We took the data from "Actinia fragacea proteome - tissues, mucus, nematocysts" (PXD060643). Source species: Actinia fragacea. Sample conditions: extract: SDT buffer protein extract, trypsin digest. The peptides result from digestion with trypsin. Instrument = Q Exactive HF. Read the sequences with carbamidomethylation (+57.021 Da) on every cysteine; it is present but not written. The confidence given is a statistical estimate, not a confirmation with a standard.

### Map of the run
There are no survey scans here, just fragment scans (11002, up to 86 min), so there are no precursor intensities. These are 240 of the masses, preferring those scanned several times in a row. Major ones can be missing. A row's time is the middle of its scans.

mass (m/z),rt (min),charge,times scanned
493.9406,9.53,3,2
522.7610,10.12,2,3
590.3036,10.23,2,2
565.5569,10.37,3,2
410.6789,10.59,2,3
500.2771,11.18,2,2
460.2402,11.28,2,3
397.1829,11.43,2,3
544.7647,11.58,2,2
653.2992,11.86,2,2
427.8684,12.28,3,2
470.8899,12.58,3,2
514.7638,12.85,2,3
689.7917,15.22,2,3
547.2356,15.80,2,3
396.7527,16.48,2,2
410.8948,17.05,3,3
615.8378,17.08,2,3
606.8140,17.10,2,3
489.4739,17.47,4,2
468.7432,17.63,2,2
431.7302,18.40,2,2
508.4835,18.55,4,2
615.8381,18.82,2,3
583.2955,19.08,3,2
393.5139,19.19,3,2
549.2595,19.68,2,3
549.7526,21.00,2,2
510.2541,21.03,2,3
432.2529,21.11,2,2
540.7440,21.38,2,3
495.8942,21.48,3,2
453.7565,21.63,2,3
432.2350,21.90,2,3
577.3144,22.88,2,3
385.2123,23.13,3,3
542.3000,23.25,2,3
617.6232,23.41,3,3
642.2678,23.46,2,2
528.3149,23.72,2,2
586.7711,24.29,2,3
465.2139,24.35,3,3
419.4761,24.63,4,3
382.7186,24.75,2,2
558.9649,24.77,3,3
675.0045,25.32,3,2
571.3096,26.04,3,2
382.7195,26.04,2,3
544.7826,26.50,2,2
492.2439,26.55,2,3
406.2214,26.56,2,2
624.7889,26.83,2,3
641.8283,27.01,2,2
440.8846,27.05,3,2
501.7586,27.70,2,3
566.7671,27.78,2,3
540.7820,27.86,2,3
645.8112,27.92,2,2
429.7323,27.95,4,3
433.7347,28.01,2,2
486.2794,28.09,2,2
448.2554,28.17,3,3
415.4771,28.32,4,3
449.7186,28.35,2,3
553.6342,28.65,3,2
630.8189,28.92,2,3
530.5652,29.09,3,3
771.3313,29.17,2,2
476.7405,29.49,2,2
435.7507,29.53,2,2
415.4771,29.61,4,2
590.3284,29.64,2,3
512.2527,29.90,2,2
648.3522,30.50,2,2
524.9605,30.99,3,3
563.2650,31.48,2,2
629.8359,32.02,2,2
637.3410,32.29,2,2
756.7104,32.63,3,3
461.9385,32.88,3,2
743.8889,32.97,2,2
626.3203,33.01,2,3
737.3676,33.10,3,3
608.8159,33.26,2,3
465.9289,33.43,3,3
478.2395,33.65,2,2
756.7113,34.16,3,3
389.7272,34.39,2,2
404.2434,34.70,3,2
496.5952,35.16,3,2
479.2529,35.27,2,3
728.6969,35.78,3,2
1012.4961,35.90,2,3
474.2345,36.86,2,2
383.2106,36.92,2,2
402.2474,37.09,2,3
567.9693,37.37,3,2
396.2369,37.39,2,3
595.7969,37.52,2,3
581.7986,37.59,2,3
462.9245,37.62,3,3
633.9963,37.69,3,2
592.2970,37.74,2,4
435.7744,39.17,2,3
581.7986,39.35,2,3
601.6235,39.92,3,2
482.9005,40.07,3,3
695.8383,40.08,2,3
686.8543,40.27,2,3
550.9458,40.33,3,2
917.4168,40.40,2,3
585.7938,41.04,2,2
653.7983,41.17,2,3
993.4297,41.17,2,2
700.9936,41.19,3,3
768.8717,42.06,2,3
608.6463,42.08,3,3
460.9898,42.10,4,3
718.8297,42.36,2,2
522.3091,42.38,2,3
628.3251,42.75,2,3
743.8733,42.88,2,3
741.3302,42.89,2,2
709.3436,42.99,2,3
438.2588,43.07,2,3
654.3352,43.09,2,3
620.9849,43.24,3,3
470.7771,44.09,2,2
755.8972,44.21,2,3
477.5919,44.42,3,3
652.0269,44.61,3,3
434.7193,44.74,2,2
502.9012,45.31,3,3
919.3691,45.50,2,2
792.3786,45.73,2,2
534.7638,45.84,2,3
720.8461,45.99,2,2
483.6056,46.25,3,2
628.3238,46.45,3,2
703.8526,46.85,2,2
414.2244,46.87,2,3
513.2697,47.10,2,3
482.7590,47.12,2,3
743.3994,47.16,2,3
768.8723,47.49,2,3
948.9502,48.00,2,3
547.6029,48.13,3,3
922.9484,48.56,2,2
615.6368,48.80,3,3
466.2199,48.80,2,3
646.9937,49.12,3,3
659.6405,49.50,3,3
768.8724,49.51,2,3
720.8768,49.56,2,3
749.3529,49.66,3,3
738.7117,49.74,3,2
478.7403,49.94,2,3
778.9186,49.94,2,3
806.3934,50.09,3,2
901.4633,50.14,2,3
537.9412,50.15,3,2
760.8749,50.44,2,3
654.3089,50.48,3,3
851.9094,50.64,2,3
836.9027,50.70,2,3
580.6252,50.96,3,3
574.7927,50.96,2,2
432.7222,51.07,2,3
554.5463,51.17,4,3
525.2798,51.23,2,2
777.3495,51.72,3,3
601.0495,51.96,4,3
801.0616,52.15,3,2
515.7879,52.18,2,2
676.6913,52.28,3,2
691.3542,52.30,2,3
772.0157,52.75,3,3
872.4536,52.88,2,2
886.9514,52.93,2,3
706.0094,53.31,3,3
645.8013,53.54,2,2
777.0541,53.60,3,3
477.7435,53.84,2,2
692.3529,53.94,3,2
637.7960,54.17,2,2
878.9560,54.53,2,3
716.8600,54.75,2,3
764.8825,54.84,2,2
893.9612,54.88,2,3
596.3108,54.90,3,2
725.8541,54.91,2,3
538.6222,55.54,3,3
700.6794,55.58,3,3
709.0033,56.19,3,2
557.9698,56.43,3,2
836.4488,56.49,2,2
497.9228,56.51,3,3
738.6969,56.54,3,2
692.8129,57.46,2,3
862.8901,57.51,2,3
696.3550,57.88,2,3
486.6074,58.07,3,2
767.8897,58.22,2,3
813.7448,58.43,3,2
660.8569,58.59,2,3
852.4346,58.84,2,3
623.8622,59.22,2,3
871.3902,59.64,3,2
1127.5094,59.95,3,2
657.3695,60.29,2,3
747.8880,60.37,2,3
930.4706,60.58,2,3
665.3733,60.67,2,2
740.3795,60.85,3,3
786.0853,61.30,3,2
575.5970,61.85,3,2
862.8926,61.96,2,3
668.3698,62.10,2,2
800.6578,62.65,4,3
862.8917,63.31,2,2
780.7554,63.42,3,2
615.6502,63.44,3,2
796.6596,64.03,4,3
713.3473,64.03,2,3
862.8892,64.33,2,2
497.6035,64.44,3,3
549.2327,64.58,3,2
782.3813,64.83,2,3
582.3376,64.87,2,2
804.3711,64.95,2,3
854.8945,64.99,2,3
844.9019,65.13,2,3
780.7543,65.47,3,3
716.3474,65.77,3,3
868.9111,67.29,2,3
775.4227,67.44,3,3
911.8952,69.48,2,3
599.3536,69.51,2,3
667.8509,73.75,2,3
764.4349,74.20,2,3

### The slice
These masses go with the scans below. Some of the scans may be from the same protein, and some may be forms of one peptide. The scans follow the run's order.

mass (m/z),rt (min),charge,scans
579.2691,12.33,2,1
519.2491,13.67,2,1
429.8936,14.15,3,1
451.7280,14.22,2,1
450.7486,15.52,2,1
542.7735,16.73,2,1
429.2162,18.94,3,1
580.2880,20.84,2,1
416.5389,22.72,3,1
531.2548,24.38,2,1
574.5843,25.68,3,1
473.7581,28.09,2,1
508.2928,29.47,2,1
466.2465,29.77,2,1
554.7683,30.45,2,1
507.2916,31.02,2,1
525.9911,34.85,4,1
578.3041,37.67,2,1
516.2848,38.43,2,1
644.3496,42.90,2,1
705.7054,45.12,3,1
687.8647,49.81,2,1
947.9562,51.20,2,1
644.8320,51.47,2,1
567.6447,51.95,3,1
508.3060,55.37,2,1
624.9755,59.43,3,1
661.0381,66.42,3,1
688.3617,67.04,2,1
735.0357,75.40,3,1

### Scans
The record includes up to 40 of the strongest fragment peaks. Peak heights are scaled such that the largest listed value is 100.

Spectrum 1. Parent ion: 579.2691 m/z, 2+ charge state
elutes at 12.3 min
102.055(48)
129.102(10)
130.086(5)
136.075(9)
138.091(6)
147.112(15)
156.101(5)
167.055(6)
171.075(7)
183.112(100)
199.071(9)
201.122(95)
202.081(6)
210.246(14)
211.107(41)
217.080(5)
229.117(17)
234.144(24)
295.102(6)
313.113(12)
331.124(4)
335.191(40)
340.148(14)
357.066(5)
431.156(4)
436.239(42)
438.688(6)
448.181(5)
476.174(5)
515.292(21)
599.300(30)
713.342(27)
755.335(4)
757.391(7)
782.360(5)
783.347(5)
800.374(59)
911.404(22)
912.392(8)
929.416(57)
Annotation: 147.112 -> y1 +K; 234.144 -> y2 +S; 335.191 -> y3 +T; 436.239 -> y4 +T; 599.300 -> y5 +Y; 713.342 -> y6 +N; 800.374 -> y7 +S; 929.416 -> y8 +E; 229.117 -> b2 +EV; 129.102 -> y1-18; 130.086 -> y1-17; 782.360 -> y7-18; 783.347 -> y7-17; 911.404 -> y8-18; 912.392 -> y8-17; 211.107 -> b2-18; 340.148 -> b3-18; 102.055 -> a1; 201.122 -> a2; 199.071 -> int(ES-18); 202.081 -> int(SN); 217.080 -> int(ES); 313.113 -> int(ESN-18); 331.124 -> int(ESN); 136.075 -> imm. Y
Assignment: EVESNYTTSK (99%)

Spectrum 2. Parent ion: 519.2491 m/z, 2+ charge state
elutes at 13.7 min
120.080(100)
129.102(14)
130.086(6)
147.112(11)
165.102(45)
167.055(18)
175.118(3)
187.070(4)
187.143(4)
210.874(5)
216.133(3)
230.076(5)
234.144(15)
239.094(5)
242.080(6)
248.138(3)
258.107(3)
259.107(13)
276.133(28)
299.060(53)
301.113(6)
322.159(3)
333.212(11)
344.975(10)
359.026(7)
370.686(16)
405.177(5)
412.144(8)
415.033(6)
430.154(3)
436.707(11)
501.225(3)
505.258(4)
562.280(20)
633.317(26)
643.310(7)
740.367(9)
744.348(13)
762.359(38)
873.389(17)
Annotation: 147.112 -> y1 +K; 234.144 -> y2 +S; 333.212 -> y3 +V; 505.258 -> y5 +GD; 562.280 -> y6 +G; 633.317 -> y7 +A; 762.359 -> y8 +E; 276.133 -> b2 +FQ; 405.177 -> b3 +E; 129.102 -> y1-18; 130.086 -> y1-17; 216.133 -> y2-18; 744.348 -> y8-18; 436.707 -> y9-18^2; 259.107 -> b2-17; 248.138 -> a2; 230.076 -> int(GGD); 258.107 -> int(QE); 301.113 -> int(AGGD); 120.080 -> imm. F
Assignment: FQEAGGDVSK (99%)

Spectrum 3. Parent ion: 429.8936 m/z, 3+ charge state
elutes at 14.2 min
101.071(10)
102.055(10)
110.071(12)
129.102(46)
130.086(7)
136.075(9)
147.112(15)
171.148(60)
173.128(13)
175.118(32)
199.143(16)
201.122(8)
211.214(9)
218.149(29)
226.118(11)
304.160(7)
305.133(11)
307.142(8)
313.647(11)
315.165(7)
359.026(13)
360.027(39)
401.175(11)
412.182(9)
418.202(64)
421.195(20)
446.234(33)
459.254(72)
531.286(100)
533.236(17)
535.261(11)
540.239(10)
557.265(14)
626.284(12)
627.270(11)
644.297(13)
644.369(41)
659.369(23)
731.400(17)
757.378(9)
Annotation: 175.118 -> y1 +R; 304.160 -> y2 +E; 418.202 -> y3 +N; 531.286 -> y4 +I; 644.369 -> y5 +L; 731.400 -> y6 +S; 315.165 -> b3 +KAD; 557.265 -> b5 +NQ; 644.297 -> b6 +S; 757.378 -> b7 +L; 401.175 -> y3-17; 412.182 -> b4-17; 540.239 -> b5-17; 626.284 -> b6-18; 627.270 -> b6-17; 313.647 -> b6-18^2; 173.128 -> int(SL-28); 201.122 -> int(SL); 101.071 -> imm. Q; 102.055 -> imm. E
Assignment: KADNQSLINER (99%)

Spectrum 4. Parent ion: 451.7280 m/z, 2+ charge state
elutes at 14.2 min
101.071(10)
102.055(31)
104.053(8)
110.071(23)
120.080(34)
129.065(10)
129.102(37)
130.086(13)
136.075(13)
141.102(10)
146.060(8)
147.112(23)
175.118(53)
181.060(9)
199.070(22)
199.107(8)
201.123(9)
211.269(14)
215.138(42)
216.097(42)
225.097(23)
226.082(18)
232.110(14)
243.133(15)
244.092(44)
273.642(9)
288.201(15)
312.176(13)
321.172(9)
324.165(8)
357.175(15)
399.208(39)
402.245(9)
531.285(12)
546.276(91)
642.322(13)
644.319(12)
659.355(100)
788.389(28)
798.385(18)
Annotation: 175.118 -> y1 +R; 312.176 -> y2 +H; 399.208 -> y3 +S; 546.276 -> y4 +F; 273.642 -> y4^2; 659.355 -> y5 +L; 244.092 -> b2 +NE; 357.175 -> b3 +L; 226.082 -> b2-18; 216.097 -> a2; 215.138 -> int(EL-28); 225.097 -> int(SH); 243.133 -> int(EL); 102.055 -> imm. E; 110.071 -> imm. H; 120.080 -> imm. F
Assignment: NELFSHR (95%)

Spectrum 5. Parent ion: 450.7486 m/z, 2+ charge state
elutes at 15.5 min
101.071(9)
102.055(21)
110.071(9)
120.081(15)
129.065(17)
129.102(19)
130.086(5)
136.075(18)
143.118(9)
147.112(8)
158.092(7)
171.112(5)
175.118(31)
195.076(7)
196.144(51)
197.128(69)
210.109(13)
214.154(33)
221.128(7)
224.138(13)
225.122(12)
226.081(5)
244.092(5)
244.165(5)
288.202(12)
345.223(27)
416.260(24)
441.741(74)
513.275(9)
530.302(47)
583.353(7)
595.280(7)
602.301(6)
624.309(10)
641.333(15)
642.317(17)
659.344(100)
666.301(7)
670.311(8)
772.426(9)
Annotation: 175.118 -> y1 +R; 288.202 -> y2 +L; 345.223 -> y3 +G; 416.260 -> y4 +A; 530.302 -> y5 +N; 659.344 -> y6 +E; 772.426 -> y7 +I; 158.092 -> y1-17; 513.275 -> y5-17; 641.333 -> y6-18; 642.317 -> y6-17; 224.138 -> b2-18; 225.122 -> b2-17; 595.280 -> b6-18; 101.071 -> a1; 214.154 -> a2; 441.741 -> prec-18^2; 129.065 -> int(AG); 143.118 -> int(GL-28); 171.112 -> int(GL); 226.081 -> int(EN-18); 244.092 -> int(EN); 102.055 -> imm. E
Assignment: QIENAGLR (98%)

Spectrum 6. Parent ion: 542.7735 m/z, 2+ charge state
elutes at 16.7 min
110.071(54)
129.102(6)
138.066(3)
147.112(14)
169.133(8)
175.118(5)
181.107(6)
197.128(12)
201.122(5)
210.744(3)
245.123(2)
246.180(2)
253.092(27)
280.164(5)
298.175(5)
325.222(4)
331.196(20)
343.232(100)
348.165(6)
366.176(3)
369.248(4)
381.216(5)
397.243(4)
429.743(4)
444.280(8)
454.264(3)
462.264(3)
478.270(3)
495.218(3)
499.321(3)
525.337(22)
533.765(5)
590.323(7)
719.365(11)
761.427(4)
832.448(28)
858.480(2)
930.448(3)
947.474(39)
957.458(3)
Annotation: 175.118 -> y1 +R; 462.264 -> y4 +SLS; 590.323 -> y5 +Q; 719.365 -> y6 +E; 832.448 -> y7 +L; 947.474 -> y8 +D; 253.092 -> b2 +HD; 366.176 -> b3 +L; 495.218 -> b4 +E; 245.123 -> y2-17; 930.448 -> y8-17; 348.165 -> b3-18; 533.765 -> prec-18^2; 201.122 -> int(SL); 110.071 -> imm. H
Assignment: HDLEQSLSR (99%)

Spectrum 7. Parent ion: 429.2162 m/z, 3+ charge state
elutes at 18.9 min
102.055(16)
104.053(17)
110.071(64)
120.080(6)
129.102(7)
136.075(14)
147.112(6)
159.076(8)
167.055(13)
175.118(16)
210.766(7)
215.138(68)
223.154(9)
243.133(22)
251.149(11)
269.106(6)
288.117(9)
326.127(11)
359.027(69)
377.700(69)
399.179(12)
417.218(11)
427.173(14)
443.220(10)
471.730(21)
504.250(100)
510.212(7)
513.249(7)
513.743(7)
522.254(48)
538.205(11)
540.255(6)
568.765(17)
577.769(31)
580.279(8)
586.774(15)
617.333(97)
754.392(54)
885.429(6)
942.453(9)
Annotation: 175.118 -> y1 +R; 417.218 -> y3 +QN; 504.250 -> y4 +S; 617.333 -> y5 +L; 754.392 -> y6 +H; 377.700 -> y6^2; 885.429 -> y7 +M; 443.220 -> y7^2; 942.453 -> y8 +G; 471.730 -> y8^2; 522.254 -> y9^2 +T; 586.774 -> y10^2 +E; 243.133 -> b2 +LE; 513.249 -> y9-18^2; 513.743 -> y9-17^2; 577.769 -> y10-18^2; 215.138 -> a2; 159.076 -> int(TG); 223.154 -> int(HL-28); 251.149 -> int(HL); 269.106 -> int(MH); 288.117 -> int(ETG); 326.127 -> int(GMH); 427.173 -> int(TGMH); 102.055 -> imm. E; 104.053 -> imm. M; 110.071 -> imm. H
Assignment: LETGMHLSQNR (99%)

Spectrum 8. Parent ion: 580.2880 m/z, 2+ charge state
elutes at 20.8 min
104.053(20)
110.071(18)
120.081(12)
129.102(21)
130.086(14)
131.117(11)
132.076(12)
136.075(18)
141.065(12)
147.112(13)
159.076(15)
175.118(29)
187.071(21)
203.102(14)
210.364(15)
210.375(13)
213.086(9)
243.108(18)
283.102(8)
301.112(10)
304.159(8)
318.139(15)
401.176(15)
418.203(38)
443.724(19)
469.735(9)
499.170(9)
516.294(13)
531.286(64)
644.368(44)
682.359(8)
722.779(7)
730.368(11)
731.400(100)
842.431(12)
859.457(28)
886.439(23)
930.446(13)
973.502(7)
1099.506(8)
Against scan 3, this peptide measures about 128.10 Da lighter. Recurring here: scan 3's y1, y2, y3, y4, y5 and y6. Shifted by that mass: scan 3's b3 to 187.071 (b2 here).
Annotation: 175.118 -> y1 +R; 304.159 -> y2 +E; 418.203 -> y3 +N; 531.286 -> y4 +I; 644.368 -> y5 +L; 731.400 -> y6 +S; 859.457 -> y7 +Q; 973.502 -> y8 +N; 187.071 -> b2 +AD; 301.112 -> b3 +N; 401.176 -> y3-17; 842.431 -> y7-17; 283.102 -> b3-18; 499.170 -> b5-17; 159.076 -> a2; 243.108 -> int(NQ)
Assignment: ADNQSLINER (99%)

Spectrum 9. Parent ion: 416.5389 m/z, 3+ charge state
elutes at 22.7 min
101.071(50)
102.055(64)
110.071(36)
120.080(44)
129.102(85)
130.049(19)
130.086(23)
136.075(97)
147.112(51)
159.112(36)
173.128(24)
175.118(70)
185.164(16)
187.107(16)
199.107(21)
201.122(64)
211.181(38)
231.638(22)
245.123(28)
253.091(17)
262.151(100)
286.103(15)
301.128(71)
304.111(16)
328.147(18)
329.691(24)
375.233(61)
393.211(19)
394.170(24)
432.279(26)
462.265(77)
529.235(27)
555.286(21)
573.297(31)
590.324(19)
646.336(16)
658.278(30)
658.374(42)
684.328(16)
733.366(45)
Relative to scan 6, the neutral mass is about 163.06 Da heavier. Shared peaks include scan 6's y1, y4 and y5. Moved by the same mass: scan 6's b3 to 529.235 (b4 here), b4 to 658.278 (b5 here).
Annotation: 175.118 -> y1 +R; 262.151 -> y2 +S; 375.233 -> y3 +L; 462.265 -> y4 +S; 231.638 -> y4^2; 590.324 -> y5 +Q; 301.128 -> b2 +YH; 529.235 -> b4 +DL; 658.278 -> b5 +E; 245.123 -> y2-17; 573.297 -> y5-17; 173.128 -> int(SL-28); 201.122 -> int(SL); 253.091 -> int(HD); 101.071 -> imm. Q; 102.055 -> imm. E; 110.071 -> imm. H; 136.075 -> imm. Y
Assignment: YHDLEQSLSR (99%)

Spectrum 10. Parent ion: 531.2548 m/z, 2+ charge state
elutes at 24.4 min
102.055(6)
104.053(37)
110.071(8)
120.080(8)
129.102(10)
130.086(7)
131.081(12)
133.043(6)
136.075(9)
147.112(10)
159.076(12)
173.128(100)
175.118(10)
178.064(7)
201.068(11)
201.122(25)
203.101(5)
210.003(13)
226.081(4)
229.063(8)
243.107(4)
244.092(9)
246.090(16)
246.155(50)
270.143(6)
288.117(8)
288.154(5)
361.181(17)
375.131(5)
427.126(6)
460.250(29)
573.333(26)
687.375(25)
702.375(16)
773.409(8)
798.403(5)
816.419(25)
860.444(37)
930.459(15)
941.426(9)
Annotation: 175.118 -> y1 +R; 246.155 -> y2 +A; 361.181 -> y3 +D; 460.250 -> y4 +V; 573.333 -> y5 +L; 687.375 -> y6 +N; 816.419 -> y7 +E; 930.459 -> y8 +N; 246.090 -> b2 +MN; 375.131 -> b3 +E; 798.403 -> y7-18; 229.063 -> b2-17; 226.081 -> int(NE-18); 244.092 -> int(NE); 102.055 -> imm. E; 104.053 -> imm. M
Assignment: MNENLVDAR (99%)

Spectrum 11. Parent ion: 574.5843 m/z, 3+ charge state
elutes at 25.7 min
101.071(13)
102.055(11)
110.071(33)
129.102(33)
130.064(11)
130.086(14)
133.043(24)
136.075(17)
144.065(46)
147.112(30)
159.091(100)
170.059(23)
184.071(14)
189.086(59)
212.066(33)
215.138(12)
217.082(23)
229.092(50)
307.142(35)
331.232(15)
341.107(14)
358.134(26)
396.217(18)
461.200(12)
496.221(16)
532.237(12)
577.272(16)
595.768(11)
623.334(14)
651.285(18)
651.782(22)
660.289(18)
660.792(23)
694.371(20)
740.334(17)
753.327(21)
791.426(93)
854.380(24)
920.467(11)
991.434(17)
Annotation: 147.112 -> y1 +K; 307.142 -> y2 +C; 577.272 -> y5 +GNV; 740.334 -> y6 +Y; 854.380 -> y7 +N; 991.434 -> y8 +H; 496.221 -> y8^2; 595.768 -> y10^2 +AQ; 660.289 -> y11^2 +E; 753.327 -> y12^2 +W; 217.082 -> b2 +DT; 129.102 -> y1-18; 130.086 -> y1-17; 651.285 -> y11-18^2; 189.086 -> a2; 101.071 -> imm. Q; 102.055 -> imm. E; 110.071 -> imm. H; 133.043 -> imm. C(cam); 136.075 -> imm. Y; 159.091 -> imm. W; 651.782 -> y11-18^2 M+1; 660.792 -> y11^2 M+1
Assignment: DTWEAQHNYGNVCK (99%)

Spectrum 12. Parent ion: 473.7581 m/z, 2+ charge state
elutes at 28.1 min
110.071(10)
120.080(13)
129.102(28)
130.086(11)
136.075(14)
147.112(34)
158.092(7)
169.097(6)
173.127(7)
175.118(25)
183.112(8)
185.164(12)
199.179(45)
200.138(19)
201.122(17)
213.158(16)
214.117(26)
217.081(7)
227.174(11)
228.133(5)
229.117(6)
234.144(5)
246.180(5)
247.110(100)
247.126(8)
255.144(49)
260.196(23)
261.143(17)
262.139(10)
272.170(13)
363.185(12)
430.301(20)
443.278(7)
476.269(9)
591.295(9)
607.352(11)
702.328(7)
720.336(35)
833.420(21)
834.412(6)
Annotation: 147.112 -> y1 +K; 262.139 -> y2 +D; 363.185 -> y3 +T; 476.269 -> y4 +L; 591.295 -> y5 +D; 720.336 -> y6 +E; 833.420 -> y7 +I; 227.174 -> b2 +II; 129.102 -> y1-18; 130.086 -> y1-17; 702.328 -> y6-18; 199.179 -> a2
Assignment: IIEDLTDK (99%)

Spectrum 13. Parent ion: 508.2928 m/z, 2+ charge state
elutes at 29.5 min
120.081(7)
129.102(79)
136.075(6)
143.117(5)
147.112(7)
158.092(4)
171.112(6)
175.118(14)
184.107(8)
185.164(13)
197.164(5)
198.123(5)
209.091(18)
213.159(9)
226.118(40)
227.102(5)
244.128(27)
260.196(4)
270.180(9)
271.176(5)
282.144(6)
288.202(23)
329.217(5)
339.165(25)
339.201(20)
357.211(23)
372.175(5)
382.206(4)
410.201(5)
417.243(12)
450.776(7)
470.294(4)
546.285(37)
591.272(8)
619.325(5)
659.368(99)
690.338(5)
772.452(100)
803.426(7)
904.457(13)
Annotation: 175.118 -> y1 +R; 288.202 -> y2 +L; 417.243 -> y3 +E; 546.285 -> y4 +E; 659.368 -> y5 +I; 772.452 -> y6 +L; 450.776 -> y7^2 +K; 244.128 -> b2 +DK; 357.211 -> b3 +L; 470.294 -> b4 +I; 158.092 -> y1-17; 271.176 -> y2-17; 226.118 -> b2-18; 227.102 -> b2-17; 339.201 -> b3-18; 329.217 -> a3; 372.175 -> int(IEE)
Assignment: DKLIEELR (99%)

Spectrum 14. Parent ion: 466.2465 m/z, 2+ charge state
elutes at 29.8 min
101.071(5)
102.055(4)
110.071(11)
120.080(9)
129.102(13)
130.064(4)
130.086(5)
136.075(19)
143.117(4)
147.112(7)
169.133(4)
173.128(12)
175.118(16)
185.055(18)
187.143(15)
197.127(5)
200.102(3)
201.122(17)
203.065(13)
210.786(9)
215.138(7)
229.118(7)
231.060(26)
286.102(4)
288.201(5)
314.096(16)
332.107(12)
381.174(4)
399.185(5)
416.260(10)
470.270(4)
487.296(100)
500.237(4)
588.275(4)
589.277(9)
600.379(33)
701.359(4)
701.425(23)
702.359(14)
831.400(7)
Annotation: 175.118 -> y1 +R; 288.201 -> y2 +L; 416.260 -> y3 +Q; 487.296 -> y4 +A; 600.379 -> y5 +I; 701.425 -> y6 +T; 231.060 -> b2 +DD; 332.107 -> b3 +T; 470.270 -> y4-17; 314.096 -> b3-18; 203.065 -> a2; 187.143 -> int(TI-28); 197.127 -> int(TI-18); 200.102 -> int(AQ); 215.138 -> int(TI); 101.071 -> imm. Q
Assignment: DDTIAQLR (99%)

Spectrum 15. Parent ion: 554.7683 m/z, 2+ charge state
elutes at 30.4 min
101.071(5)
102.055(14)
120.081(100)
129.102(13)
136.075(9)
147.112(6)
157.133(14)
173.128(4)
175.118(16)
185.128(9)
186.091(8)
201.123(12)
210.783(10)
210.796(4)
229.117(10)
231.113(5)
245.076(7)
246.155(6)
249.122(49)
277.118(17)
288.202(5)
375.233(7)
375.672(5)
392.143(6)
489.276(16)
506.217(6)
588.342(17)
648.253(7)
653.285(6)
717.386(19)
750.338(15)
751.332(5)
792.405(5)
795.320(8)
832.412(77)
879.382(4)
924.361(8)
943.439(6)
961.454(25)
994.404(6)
Annotation: 175.118 -> y1 +R; 288.202 -> y2 +L; 375.233 -> y3 +S; 489.276 -> y4 +N; 588.342 -> y5 +V; 717.386 -> y6 +E; 832.412 -> y7 +D; 961.454 -> y8 +E; 277.118 -> b2 +FE; 392.143 -> b3 +D; 943.439 -> y8-18; 249.122 -> a2; 173.128 -> int(SL-28); 201.123 -> int(SL); 229.117 -> int(EV); 245.076 -> int(ED); 102.055 -> imm. E; 120.081 -> imm. F
Assignment: FEDEVNSLR (99%)

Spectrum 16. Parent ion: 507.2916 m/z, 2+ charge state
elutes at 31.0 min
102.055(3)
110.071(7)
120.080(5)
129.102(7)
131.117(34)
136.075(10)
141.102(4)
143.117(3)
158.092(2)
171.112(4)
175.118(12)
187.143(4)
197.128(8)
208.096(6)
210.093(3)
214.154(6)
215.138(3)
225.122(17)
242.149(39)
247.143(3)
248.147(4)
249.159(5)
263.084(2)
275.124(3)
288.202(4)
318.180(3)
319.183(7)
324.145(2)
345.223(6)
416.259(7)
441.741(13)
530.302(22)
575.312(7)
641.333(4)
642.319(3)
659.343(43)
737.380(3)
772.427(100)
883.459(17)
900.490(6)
Against scan 5, the neutral mass is about 113.09 Da heavier. Recurring here: scan 5's y1, y2, y3, y4, y5, y6 and y7.
Annotation: 175.118 -> y1 +R; 288.202 -> y2 +L; 345.223 -> y3 +G; 416.259 -> y4 +A; 530.302 -> y5 +N; 659.343 -> y6 +E; 772.427 -> y7 +I; 900.490 -> y8 +Q; 242.149 -> b2 +LQ; 158.092 -> y1-17; 641.333 -> y6-18; 642.319 -> y6-17; 883.459 -> y8-17; 441.741 -> y8-18^2; 225.122 -> b2-17; 214.154 -> a2; 143.117 -> int(GL-28); 171.112 -> int(GL); 102.055 -> imm. E
Assignment: LQIENAGLR (99%)

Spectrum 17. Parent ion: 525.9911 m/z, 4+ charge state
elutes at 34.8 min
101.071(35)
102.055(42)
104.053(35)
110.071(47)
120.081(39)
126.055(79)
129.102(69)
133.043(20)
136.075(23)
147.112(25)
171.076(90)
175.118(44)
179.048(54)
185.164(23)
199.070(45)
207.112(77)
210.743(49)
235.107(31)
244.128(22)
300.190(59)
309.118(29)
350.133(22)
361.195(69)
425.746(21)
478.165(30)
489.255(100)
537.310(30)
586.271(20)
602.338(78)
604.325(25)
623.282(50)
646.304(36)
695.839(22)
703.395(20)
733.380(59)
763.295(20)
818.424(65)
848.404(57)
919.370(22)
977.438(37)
Annotation: 175.118 -> y1 +R; 361.195 -> y2 +W; 489.255 -> y3 +Q; 602.338 -> y4 +L; 733.380 -> y5 +M; 848.404 -> y6 +D; 977.438 -> y7 +E; 646.304 -> y10^2 +ADK; 695.839 -> y11^2 +V; 586.271 -> y14^3 +DNH; 199.070 -> b2-18; 102.055 -> a1; 244.128 -> int(DK); 101.071 -> imm. Q; 104.053 -> imm. M; 110.071 -> imm. H
Assignment: ESQDNHVADKEDMLQWR (99%)

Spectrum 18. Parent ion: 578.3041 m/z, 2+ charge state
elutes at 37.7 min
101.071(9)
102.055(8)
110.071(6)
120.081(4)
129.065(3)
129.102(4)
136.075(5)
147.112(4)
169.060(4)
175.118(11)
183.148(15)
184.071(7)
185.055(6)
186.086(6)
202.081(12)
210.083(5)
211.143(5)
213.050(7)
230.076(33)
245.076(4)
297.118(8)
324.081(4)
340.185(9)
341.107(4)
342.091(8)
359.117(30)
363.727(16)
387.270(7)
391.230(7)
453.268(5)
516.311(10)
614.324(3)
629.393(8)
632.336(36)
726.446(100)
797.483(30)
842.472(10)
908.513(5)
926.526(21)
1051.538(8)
Annotation: 175.118 -> y1 +R; 387.270 -> y3 +IV; 516.311 -> y4 +E; 629.393 -> y5 +I; 726.446 -> y6 +P; 363.727 -> y6^2; 797.483 -> y7 +A; 926.526 -> y8 +E; 230.076 -> b2 +ND; 359.117 -> b3 +E; 908.513 -> y8-18; 213.050 -> b2-17; 341.107 -> b3-18; 342.091 -> b3-17; 202.081 -> a2; 183.148 -> int(PI-28); 211.143 -> int(PI); 245.076 -> int(DE); 340.185 -> int(PIE); 453.268 -> int(PIEI); 102.055 -> imm. E
Assignment: NDEAPIEIVR (99%)

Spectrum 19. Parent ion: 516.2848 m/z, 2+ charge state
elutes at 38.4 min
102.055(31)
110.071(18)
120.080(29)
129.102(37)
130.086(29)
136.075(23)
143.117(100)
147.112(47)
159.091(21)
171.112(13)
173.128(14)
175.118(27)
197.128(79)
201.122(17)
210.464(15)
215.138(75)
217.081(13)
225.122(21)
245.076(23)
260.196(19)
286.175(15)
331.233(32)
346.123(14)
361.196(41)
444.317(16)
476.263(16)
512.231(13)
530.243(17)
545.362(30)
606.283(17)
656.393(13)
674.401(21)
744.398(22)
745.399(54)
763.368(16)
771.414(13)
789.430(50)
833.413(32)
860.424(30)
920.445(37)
Annotation: 147.112 -> y1 +K; 260.196 -> y2 +I; 331.233 -> y3 +A; 444.317 -> y4 +L; 545.362 -> y5 +T; 674.401 -> y6 +E; 789.430 -> y7 +D; 129.102 -> y1-18; 130.086 -> y1-17; 656.393 -> y6-18; 771.414 -> y7-18; 225.122 -> b2-18; 102.055 -> a1; 215.138 -> a2; 286.175 -> int(TLA); 346.123 -> int(DET)
Assignment: ELDETLAIK (99%)

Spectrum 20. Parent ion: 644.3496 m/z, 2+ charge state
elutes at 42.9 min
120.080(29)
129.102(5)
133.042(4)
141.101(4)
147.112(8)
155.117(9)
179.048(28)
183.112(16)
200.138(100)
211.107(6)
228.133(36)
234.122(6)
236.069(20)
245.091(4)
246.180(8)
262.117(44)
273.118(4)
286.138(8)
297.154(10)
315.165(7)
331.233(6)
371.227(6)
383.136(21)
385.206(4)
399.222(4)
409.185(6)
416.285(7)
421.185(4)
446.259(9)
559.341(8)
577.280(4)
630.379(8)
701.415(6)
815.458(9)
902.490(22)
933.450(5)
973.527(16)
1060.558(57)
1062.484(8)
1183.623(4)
Annotation: 147.112 -> y1 +K; 331.233 -> y3 +AL; 446.259 -> y4 +D; 559.341 -> y5 +L; 630.379 -> y6 +A; 701.415 -> y7 +A; 815.458 -> y8 +N; 902.490 -> y9 +S; 973.527 -> y10 +A; 1060.558 -> y11 +S; 228.133 -> b2 +NL; 315.165 -> b3 +S; 129.102 -> y1-18; 211.107 -> b2-17; 297.154 -> b3-18; 200.138 -> a2; 273.118 -> int(ASN)
Assignment: NLSASNAALDALK (99%)

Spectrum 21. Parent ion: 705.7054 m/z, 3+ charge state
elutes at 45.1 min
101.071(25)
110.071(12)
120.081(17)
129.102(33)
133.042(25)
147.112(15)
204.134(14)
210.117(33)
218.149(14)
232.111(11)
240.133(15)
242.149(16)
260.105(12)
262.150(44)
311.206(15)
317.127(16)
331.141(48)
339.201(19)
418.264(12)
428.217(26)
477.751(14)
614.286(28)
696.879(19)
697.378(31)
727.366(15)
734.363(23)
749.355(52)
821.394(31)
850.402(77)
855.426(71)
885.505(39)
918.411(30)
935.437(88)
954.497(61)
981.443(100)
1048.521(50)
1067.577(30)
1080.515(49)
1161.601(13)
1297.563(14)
Annotation: 147.112 -> y1 +K; 218.149 -> y2 +A; 418.264 -> y4 +SI; 734.363 -> y7 +SND; 821.394 -> y8 +S; 935.437 -> y9 +N; 1048.521 -> y10 +L; 1161.601 -> y11 +L; 614.286 -> b5; 727.366 -> b6 +L; 855.426 -> b7 +Q; 428.217 -> b7^2; 954.497 -> b8 +V; 477.751 -> b8^2; 1067.577 -> b9 +L; 129.102 -> y1-18; 918.411 -> y9-17; 242.149 -> int(LQ); 101.071 -> imm. Q
Assignment: KNNQELQVLLNSSNDSIAK (99%)

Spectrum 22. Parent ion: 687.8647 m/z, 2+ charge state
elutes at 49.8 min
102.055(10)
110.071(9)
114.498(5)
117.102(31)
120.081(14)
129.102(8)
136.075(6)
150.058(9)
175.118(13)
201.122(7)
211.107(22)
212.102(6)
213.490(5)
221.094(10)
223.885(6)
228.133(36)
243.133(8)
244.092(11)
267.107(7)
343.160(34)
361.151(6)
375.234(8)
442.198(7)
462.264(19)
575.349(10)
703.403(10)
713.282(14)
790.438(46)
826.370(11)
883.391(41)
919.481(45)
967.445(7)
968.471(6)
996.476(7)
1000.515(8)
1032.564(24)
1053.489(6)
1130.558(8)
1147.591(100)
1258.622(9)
Annotation: 175.118 -> y1 +R; 375.234 -> y3 +SL; 462.264 -> y4 +S; 575.349 -> y5 +L; 703.403 -> y6 +Q; 790.438 -> y7 +S; 919.481 -> y8 +E; 1032.564 -> y9 +L; 1147.591 -> y10 +D; 228.133 -> b2 +VQ; 343.160 -> b3 +D; 1130.558 -> y10-17; 1258.622 -> y11-17; 211.107 -> b2-17; 201.122 -> int(LS); 243.133 -> int(LE); 244.092 -> int(QD); 102.055 -> imm. E
Assignment: VQDLESQLSSLR (99%)

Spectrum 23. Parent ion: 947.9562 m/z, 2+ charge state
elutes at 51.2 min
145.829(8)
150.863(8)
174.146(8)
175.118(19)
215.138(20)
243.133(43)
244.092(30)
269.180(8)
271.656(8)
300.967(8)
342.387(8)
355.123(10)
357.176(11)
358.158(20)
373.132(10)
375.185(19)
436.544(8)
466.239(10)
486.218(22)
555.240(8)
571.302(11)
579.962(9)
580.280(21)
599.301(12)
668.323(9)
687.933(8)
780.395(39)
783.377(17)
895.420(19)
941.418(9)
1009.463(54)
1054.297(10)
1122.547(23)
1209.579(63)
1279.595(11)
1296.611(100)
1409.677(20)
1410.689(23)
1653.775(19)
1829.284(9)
Annotation: 175.118 -> y1 +R; 466.239 -> y3 +YQ; 580.280 -> y4 +N; 780.395 -> y6 +SL; 895.420 -> y7 +D; 1009.463 -> y8 +N; 1122.547 -> y9 +L; 1209.579 -> y10 +S; 1296.611 -> y11 +S; 243.133 -> b2 +LE; 358.158 -> b3 +D; 486.218 -> b4 +Q; 599.301 -> b5 +L; 1279.595 -> y11-17; 668.323 -> b6-18; 215.138 -> a2; 571.302 -> a5; 244.092 -> int(DQ); 355.123 -> int(EDQ-18); 357.176 -> int(DQL); 373.132 -> int(EDQ)
Assignment: LEDQLSSLNDSLNYQR (90%)

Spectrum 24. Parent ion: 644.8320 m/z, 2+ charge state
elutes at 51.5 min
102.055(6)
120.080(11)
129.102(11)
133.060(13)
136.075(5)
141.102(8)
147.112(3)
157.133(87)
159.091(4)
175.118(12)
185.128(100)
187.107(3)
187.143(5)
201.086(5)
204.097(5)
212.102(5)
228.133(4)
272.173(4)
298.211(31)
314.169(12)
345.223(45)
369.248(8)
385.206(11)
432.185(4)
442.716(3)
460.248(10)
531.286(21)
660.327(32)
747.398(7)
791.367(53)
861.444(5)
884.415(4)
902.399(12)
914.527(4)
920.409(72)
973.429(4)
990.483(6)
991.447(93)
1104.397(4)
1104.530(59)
Annotation: 175.118 -> y1 +R; 345.223 -> y3 +GL; 460.248 -> y4 +D; 531.286 -> y5 +A; 660.327 -> y6 +E; 791.367 -> y7 +M; 920.409 -> y8 +E; 991.447 -> y9 +A; 1104.530 -> y10 +I; 185.128 -> b2 +AI; 298.211 -> b3 +I; 369.248 -> b4 +A; 902.399 -> y8-18; 973.429 -> y9-18; 157.133 -> a2; 201.086 -> int(AE); 314.169 -> int(IAE); 102.055 -> imm. E
Assignment: AIIAEMEADGLR (99%)

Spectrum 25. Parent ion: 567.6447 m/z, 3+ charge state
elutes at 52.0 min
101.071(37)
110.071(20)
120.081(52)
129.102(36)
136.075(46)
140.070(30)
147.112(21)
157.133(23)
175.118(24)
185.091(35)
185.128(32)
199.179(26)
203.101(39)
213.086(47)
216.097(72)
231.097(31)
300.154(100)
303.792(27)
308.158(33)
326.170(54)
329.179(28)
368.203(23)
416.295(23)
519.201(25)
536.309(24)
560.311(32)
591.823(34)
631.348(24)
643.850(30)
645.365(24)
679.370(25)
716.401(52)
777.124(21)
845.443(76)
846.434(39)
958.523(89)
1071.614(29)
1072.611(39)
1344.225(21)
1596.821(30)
Annotation: 175.118 -> y1 +R; 416.295 -> y3 +KL; 645.365 -> y5 +ND; 716.401 -> y6 +A; 845.443 -> y7 +E; 958.523 -> y8 +L; 1071.614 -> y9 +L; 536.309 -> y9^2; 643.850 -> y11^2 +SQ; 679.370 -> y12^2 +A; 231.097 -> b2 +ET; 591.823 -> y10-17^2; 213.086 -> b2-18; 326.170 -> b3-18; 203.101 -> a2; 157.133 -> int(LA-28); 185.128 -> int(LA); 216.097 -> int(SQ); 329.179 -> int(SQL); 101.071 -> imm. Q; 1072.611 -> y9 M+1
Assignment: ETLASQLLEANDKLR (99%)

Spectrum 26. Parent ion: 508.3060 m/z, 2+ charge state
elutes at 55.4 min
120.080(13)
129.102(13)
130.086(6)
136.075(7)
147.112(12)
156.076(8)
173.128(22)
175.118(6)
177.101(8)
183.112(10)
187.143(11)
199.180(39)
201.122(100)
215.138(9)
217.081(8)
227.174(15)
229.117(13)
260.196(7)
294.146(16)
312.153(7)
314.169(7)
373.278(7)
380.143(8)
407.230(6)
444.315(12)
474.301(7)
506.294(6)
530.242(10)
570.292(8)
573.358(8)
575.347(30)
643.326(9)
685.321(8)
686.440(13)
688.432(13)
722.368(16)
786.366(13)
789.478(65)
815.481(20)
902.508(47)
Annotation: 147.112 -> y1 +K; 260.196 -> y2 +L; 373.278 -> y3 +L; 444.315 -> y4 +A; 573.358 -> y5 +E; 686.440 -> y6 +L; 815.481 -> y7 +E; 902.508 -> y8 +S; 201.122 -> b2 +IS; 643.326 -> b6; 129.102 -> y1-18; 130.086 -> y1-17; 183.112 -> b2-18; 312.153 -> b3-18; 173.128 -> a2; 199.180 -> int(LL-28); 217.081 -> int(SE); 227.174 -> int(LL); 314.169 -> int(LEA)
Assignment: ISELEALLK (99%)

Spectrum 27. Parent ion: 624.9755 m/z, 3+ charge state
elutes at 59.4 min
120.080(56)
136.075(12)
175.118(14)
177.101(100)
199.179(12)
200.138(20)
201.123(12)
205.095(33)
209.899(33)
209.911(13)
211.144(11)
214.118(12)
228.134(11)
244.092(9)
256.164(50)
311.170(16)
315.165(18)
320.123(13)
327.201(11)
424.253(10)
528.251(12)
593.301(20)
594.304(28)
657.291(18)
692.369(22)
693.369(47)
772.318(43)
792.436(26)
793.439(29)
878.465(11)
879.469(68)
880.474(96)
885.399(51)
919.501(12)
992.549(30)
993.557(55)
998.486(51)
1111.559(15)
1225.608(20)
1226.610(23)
Annotation: 175.118 -> y1 +R; 528.251 -> y4 +SHE; 657.291 -> y5 +E; 772.318 -> y6 +D; 885.399 -> y7 +L; 998.486 -> y8 +I; 1111.559 -> y9 +I; 1225.608 -> y10 +N; 205.095 -> b2 +GF; 320.123 -> b3 +D; 177.101 -> a2; 315.165 -> int(TVN); 327.201 -> int(VNI); 120.080 -> imm. F; 1226.610 -> y10 M+1
Assignment: GFDQTVNIILDESHER (99%)
Likely also present: AAILSVVSFSPR/2 at m/z 623.86, with 256.164 -> b3; 593.301 -> y5; 692.369 -> y6; 878.465 -> y8

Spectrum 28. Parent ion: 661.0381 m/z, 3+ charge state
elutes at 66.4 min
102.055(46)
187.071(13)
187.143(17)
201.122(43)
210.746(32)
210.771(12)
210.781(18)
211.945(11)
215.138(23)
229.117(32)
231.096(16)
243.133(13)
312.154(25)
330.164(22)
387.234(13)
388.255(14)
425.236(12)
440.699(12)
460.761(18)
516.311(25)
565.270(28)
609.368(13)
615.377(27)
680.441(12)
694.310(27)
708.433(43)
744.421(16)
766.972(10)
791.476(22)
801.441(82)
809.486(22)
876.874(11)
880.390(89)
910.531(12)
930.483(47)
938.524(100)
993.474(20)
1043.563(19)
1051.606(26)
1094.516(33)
Annotation: 388.255 -> y3 +QLK; 516.311 -> y4 +Q; 615.377 -> y5 +V; 744.421 -> y6 +E; 801.441 -> y7 +G; 930.483 -> y8 +E; 1043.563 -> y9 +L; 243.133 -> b2 +D(me)L; 609.368 -> b5 +RPL; 708.433 -> b6 +V; 809.486 -> b7 +T; 938.524 -> b8 +E; 1051.606 -> b9 +L; 791.476 -> b7-18; 460.761 -> b8-18^2; 102.055 -> a1; 215.138 -> a2; 680.441 -> a6; 910.531 -> a8; 187.071 -> int(EG); 201.122 -> int(VT); 229.117 -> int(EV); 231.096 -> int(TE); 312.154 -> int(VTE-18); 330.164 -> int(VTE)
Assignment: D(me)LRPLVTELEGEVQQLK (60%); alternatively DLR(me)PLVTELEGEVQQLK (30%)
Positional isomers that this scan does not fully resolve.

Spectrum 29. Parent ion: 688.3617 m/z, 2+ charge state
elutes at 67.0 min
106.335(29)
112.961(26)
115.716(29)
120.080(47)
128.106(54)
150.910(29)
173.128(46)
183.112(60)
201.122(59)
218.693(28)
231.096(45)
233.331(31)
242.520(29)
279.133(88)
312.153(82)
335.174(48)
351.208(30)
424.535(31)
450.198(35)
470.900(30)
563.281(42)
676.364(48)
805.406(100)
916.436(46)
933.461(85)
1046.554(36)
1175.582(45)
Annotation: 335.174 -> y3 +GMK; 450.198 -> y4 +D; 563.281 -> y5 +I; 676.364 -> y6 +I; 805.406 -> y7 +E; 933.461 -> y8 +Q; 1046.554 -> y9 +L; 1175.582 -> y10 +E; 201.122 -> b2 +VT; 916.436 -> y8-17; 183.112 -> b2-18; 312.153 -> b3-18; 173.128 -> a2; 231.096 -> int(TE)
Assignment: VTELQEIIDGMK (99%)

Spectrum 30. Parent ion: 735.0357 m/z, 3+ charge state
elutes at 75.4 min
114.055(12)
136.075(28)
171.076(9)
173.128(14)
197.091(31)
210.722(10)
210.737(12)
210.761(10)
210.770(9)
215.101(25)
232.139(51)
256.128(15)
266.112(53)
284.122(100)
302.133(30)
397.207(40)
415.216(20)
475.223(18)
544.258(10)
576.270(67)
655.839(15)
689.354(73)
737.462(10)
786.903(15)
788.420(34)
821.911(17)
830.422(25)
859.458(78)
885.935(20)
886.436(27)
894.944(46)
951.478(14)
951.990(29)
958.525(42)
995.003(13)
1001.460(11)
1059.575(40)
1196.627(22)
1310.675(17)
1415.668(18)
Annotation: 232.139 -> y2 +GR; 475.223 -> y4 +QD; 576.270 -> y5 +T; 689.354 -> y6 +I; 788.420 -> y7 +V; 859.458 -> y8 +A; 958.525 -> y9 +V; 1059.575 -> y10 +T; 1196.627 -> y11 +H; 1310.675 -> y12 +N; 655.839 -> y12^2; 786.903 -> y14^2 +YV; 830.422 -> y15^2 +S; 894.944 -> y16^2 +E; 951.478 -> y17^2 +L; 995.003 -> y18^2 +S; 114.055 -> b1 +(ac)-A; 215.101 -> b2 +T; 302.133 -> b3 +S; 415.216 -> b4 +L; 544.258 -> b5 +E; 1415.668 -> b13; 821.911 -> y15-17^2; 885.935 -> y16-18^2; 886.436 -> y16-17^2; 197.091 -> b2-18; 284.122 -> b3-18; 397.207 -> b4-18; 136.075 -> imm. Y
Assignment: (ac)-ATSLESYVNHTVAVITQDGR (99%)

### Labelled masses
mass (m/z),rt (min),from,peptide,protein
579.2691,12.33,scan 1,EVESNYTTSK,GRIP and coiled-coil domain-containing protein 2-like (A0A6P8IJG5)
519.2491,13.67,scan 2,FQEAGGDVSK,Phosphotriesterase-related protein-like (A0A6P8H7Q8)
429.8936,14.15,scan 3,KADNQSLINER,GRIP and coiled-coil domain-containing protein 2-like (A0A6P8IJG5)
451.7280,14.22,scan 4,NELFSHR,GRIP and coiled-coil domain-containing protein 2-like (A0A6P8IJG5)
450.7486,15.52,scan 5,QIENAGLR,GRIP and coiled-coil domain-containing protein 2-like (A0A6P8IJG5)
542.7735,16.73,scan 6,HDLEQSLSR,GRIP and coiled-coil domain-containing protein 2-like (A0A6P8IJG5)
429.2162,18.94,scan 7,LETGMHLSQNR,GRIP and coiled-coil domain-containing protein 2-like (A0A6P8IJG5)
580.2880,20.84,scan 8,ADNQSLINER,GRIP and coiled-coil domain-containing protein 2-like (A0A6P8IJG5)
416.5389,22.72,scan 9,YHDLEQSLSR,GRIP and coiled-coil domain-containing protein 2-like (A0A6P8IJG5)
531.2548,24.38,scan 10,MNENLVDAR,GRIP and coiled-coil domain-containing protein 2-like (A0A6P8IJG5)
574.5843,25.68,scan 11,DTWEAQHNYGNVCK,GRIP and coiled-coil domain-containing protein 2-like (A0A6P8IJG5)
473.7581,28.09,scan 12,IIEDLTDK,GRIP and coiled-coil domain-containing protein 2-like (A0A6P8IJG5)
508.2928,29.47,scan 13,DKLIEELR,GRIP and coiled-coil domain-containing protein 2-like (A0A6P8IJG5)
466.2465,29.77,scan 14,DDTIAQLR,GRIP and coiled-coil domain-containing protein 2-like (A0A6P8IJG5)
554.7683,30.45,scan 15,FEDEVNSLR,GRIP and coiled-coil domain-containing protein 2-like (A0A6P8IJG5)
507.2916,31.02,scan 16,LQIENAGLR,GRIP and coiled-coil domain-containing protein 2-like (A0A6P8IJG5)
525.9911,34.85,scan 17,ESQDNHVADKEDMLQWR,GRIP and coiled-coil domain-containing protein 2-like (A0A6P8IJG5)
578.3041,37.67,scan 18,NDEAPIEIVR,Phosphotriesterase-related protein-like (A0A6P8H7Q8)
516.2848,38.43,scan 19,ELDETLAIK,GRIP and coiled-coil domain-containing protein 2-like (A0A6P8IJG5)
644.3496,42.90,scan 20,NLSASNAALDALK,GRIP and coiled-coil domain-containing protein 2-like (A0A6P8IJG5)
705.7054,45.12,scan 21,KNNQELQVLLNSSNDSIAK,GRIP and coiled-coil domain-containing protein 2-like (A0A6P8IJG5)
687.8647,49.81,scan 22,VQDLESQLSSLR,GRIP and coiled-coil domain-containing protein 2-like (A0A6P8IJG5)
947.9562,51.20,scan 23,LEDQLSSLNDSLNYQR,GRIP and coiled-coil domain-containing protein 2-like (A0A6P8IJG5)
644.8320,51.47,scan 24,AIIAEMEADGLR,Tropomyosin-1-like (A0A6P8J928)
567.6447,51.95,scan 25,ETLASQLLEANDKLR,GRIP and coiled-coil domain-containing protein 2-like (A0A6P8IJG5)
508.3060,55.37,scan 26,ISELEALLK,GRIP and coiled-coil domain-containing protein 2-like (A0A6P8IJG5)
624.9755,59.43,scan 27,GFDQTVNIILDESHER,U6 snRNA-associated Sm-like protein LSm8 (A0A6P8IX94)
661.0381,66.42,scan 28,D(me)LRPLVTELEGEVQQLK (site uncertain),GRIP and coiled-coil domain-containing protein 2-like (A0A6P8IJG5)
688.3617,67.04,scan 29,VTELQEIIDGMK,GRIP and coiled-coil domain-containing protein 2-like (A0A6P8IJG5)
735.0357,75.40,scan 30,(ac)-ATSLESYVNHTVAVITQDGR,U6 snRNA-associated Sm-like protein LSm8 (A0A6P8IX94)

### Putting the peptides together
- Scans 1, 3, 4, 5, 6, 7, 8, 9, 10, 11, 12, 13, 14, 15, 16, 17, 19, 20, 21, 22, 23, 25, 26, 28 and 29: 25 peptides of GRIP and coiled-coil domain-containing protein 2-like (LOC116301995, A0A6P8IJG5, Actinia tenebrosa). These scans cover residues 419-426, 587-594, 691-702, 767-775, 804-818, 872-884, 977-984, 987-996, 1002-1010, 1126-1135, 1227-1242, 1270-1280, 1417-1425, 1455-1465, 1548-1566, 1689-1700, 1911-1917, 1957-1973, 2046-2054, 2115-2128, 2286-2294 and 2348-2364 of its 2836 residues.
- Scans 2 and 18: 2 peptides of Phosphotriesterase-related protein-like (LOC116288814, A0A6P8H7Q8, Actinia tenebrosa). These scans cover residues 206-215 and 217-226 of its 350 residues.
- Scans 27 and 30: 2 peptides of U6 snRNA-associated Sm-like protein LSm8 (LOC116305917, A0A6P8IX94, Actinia tenebrosa). These scans cover residues 2-21 and 29-44 of its 96 residues.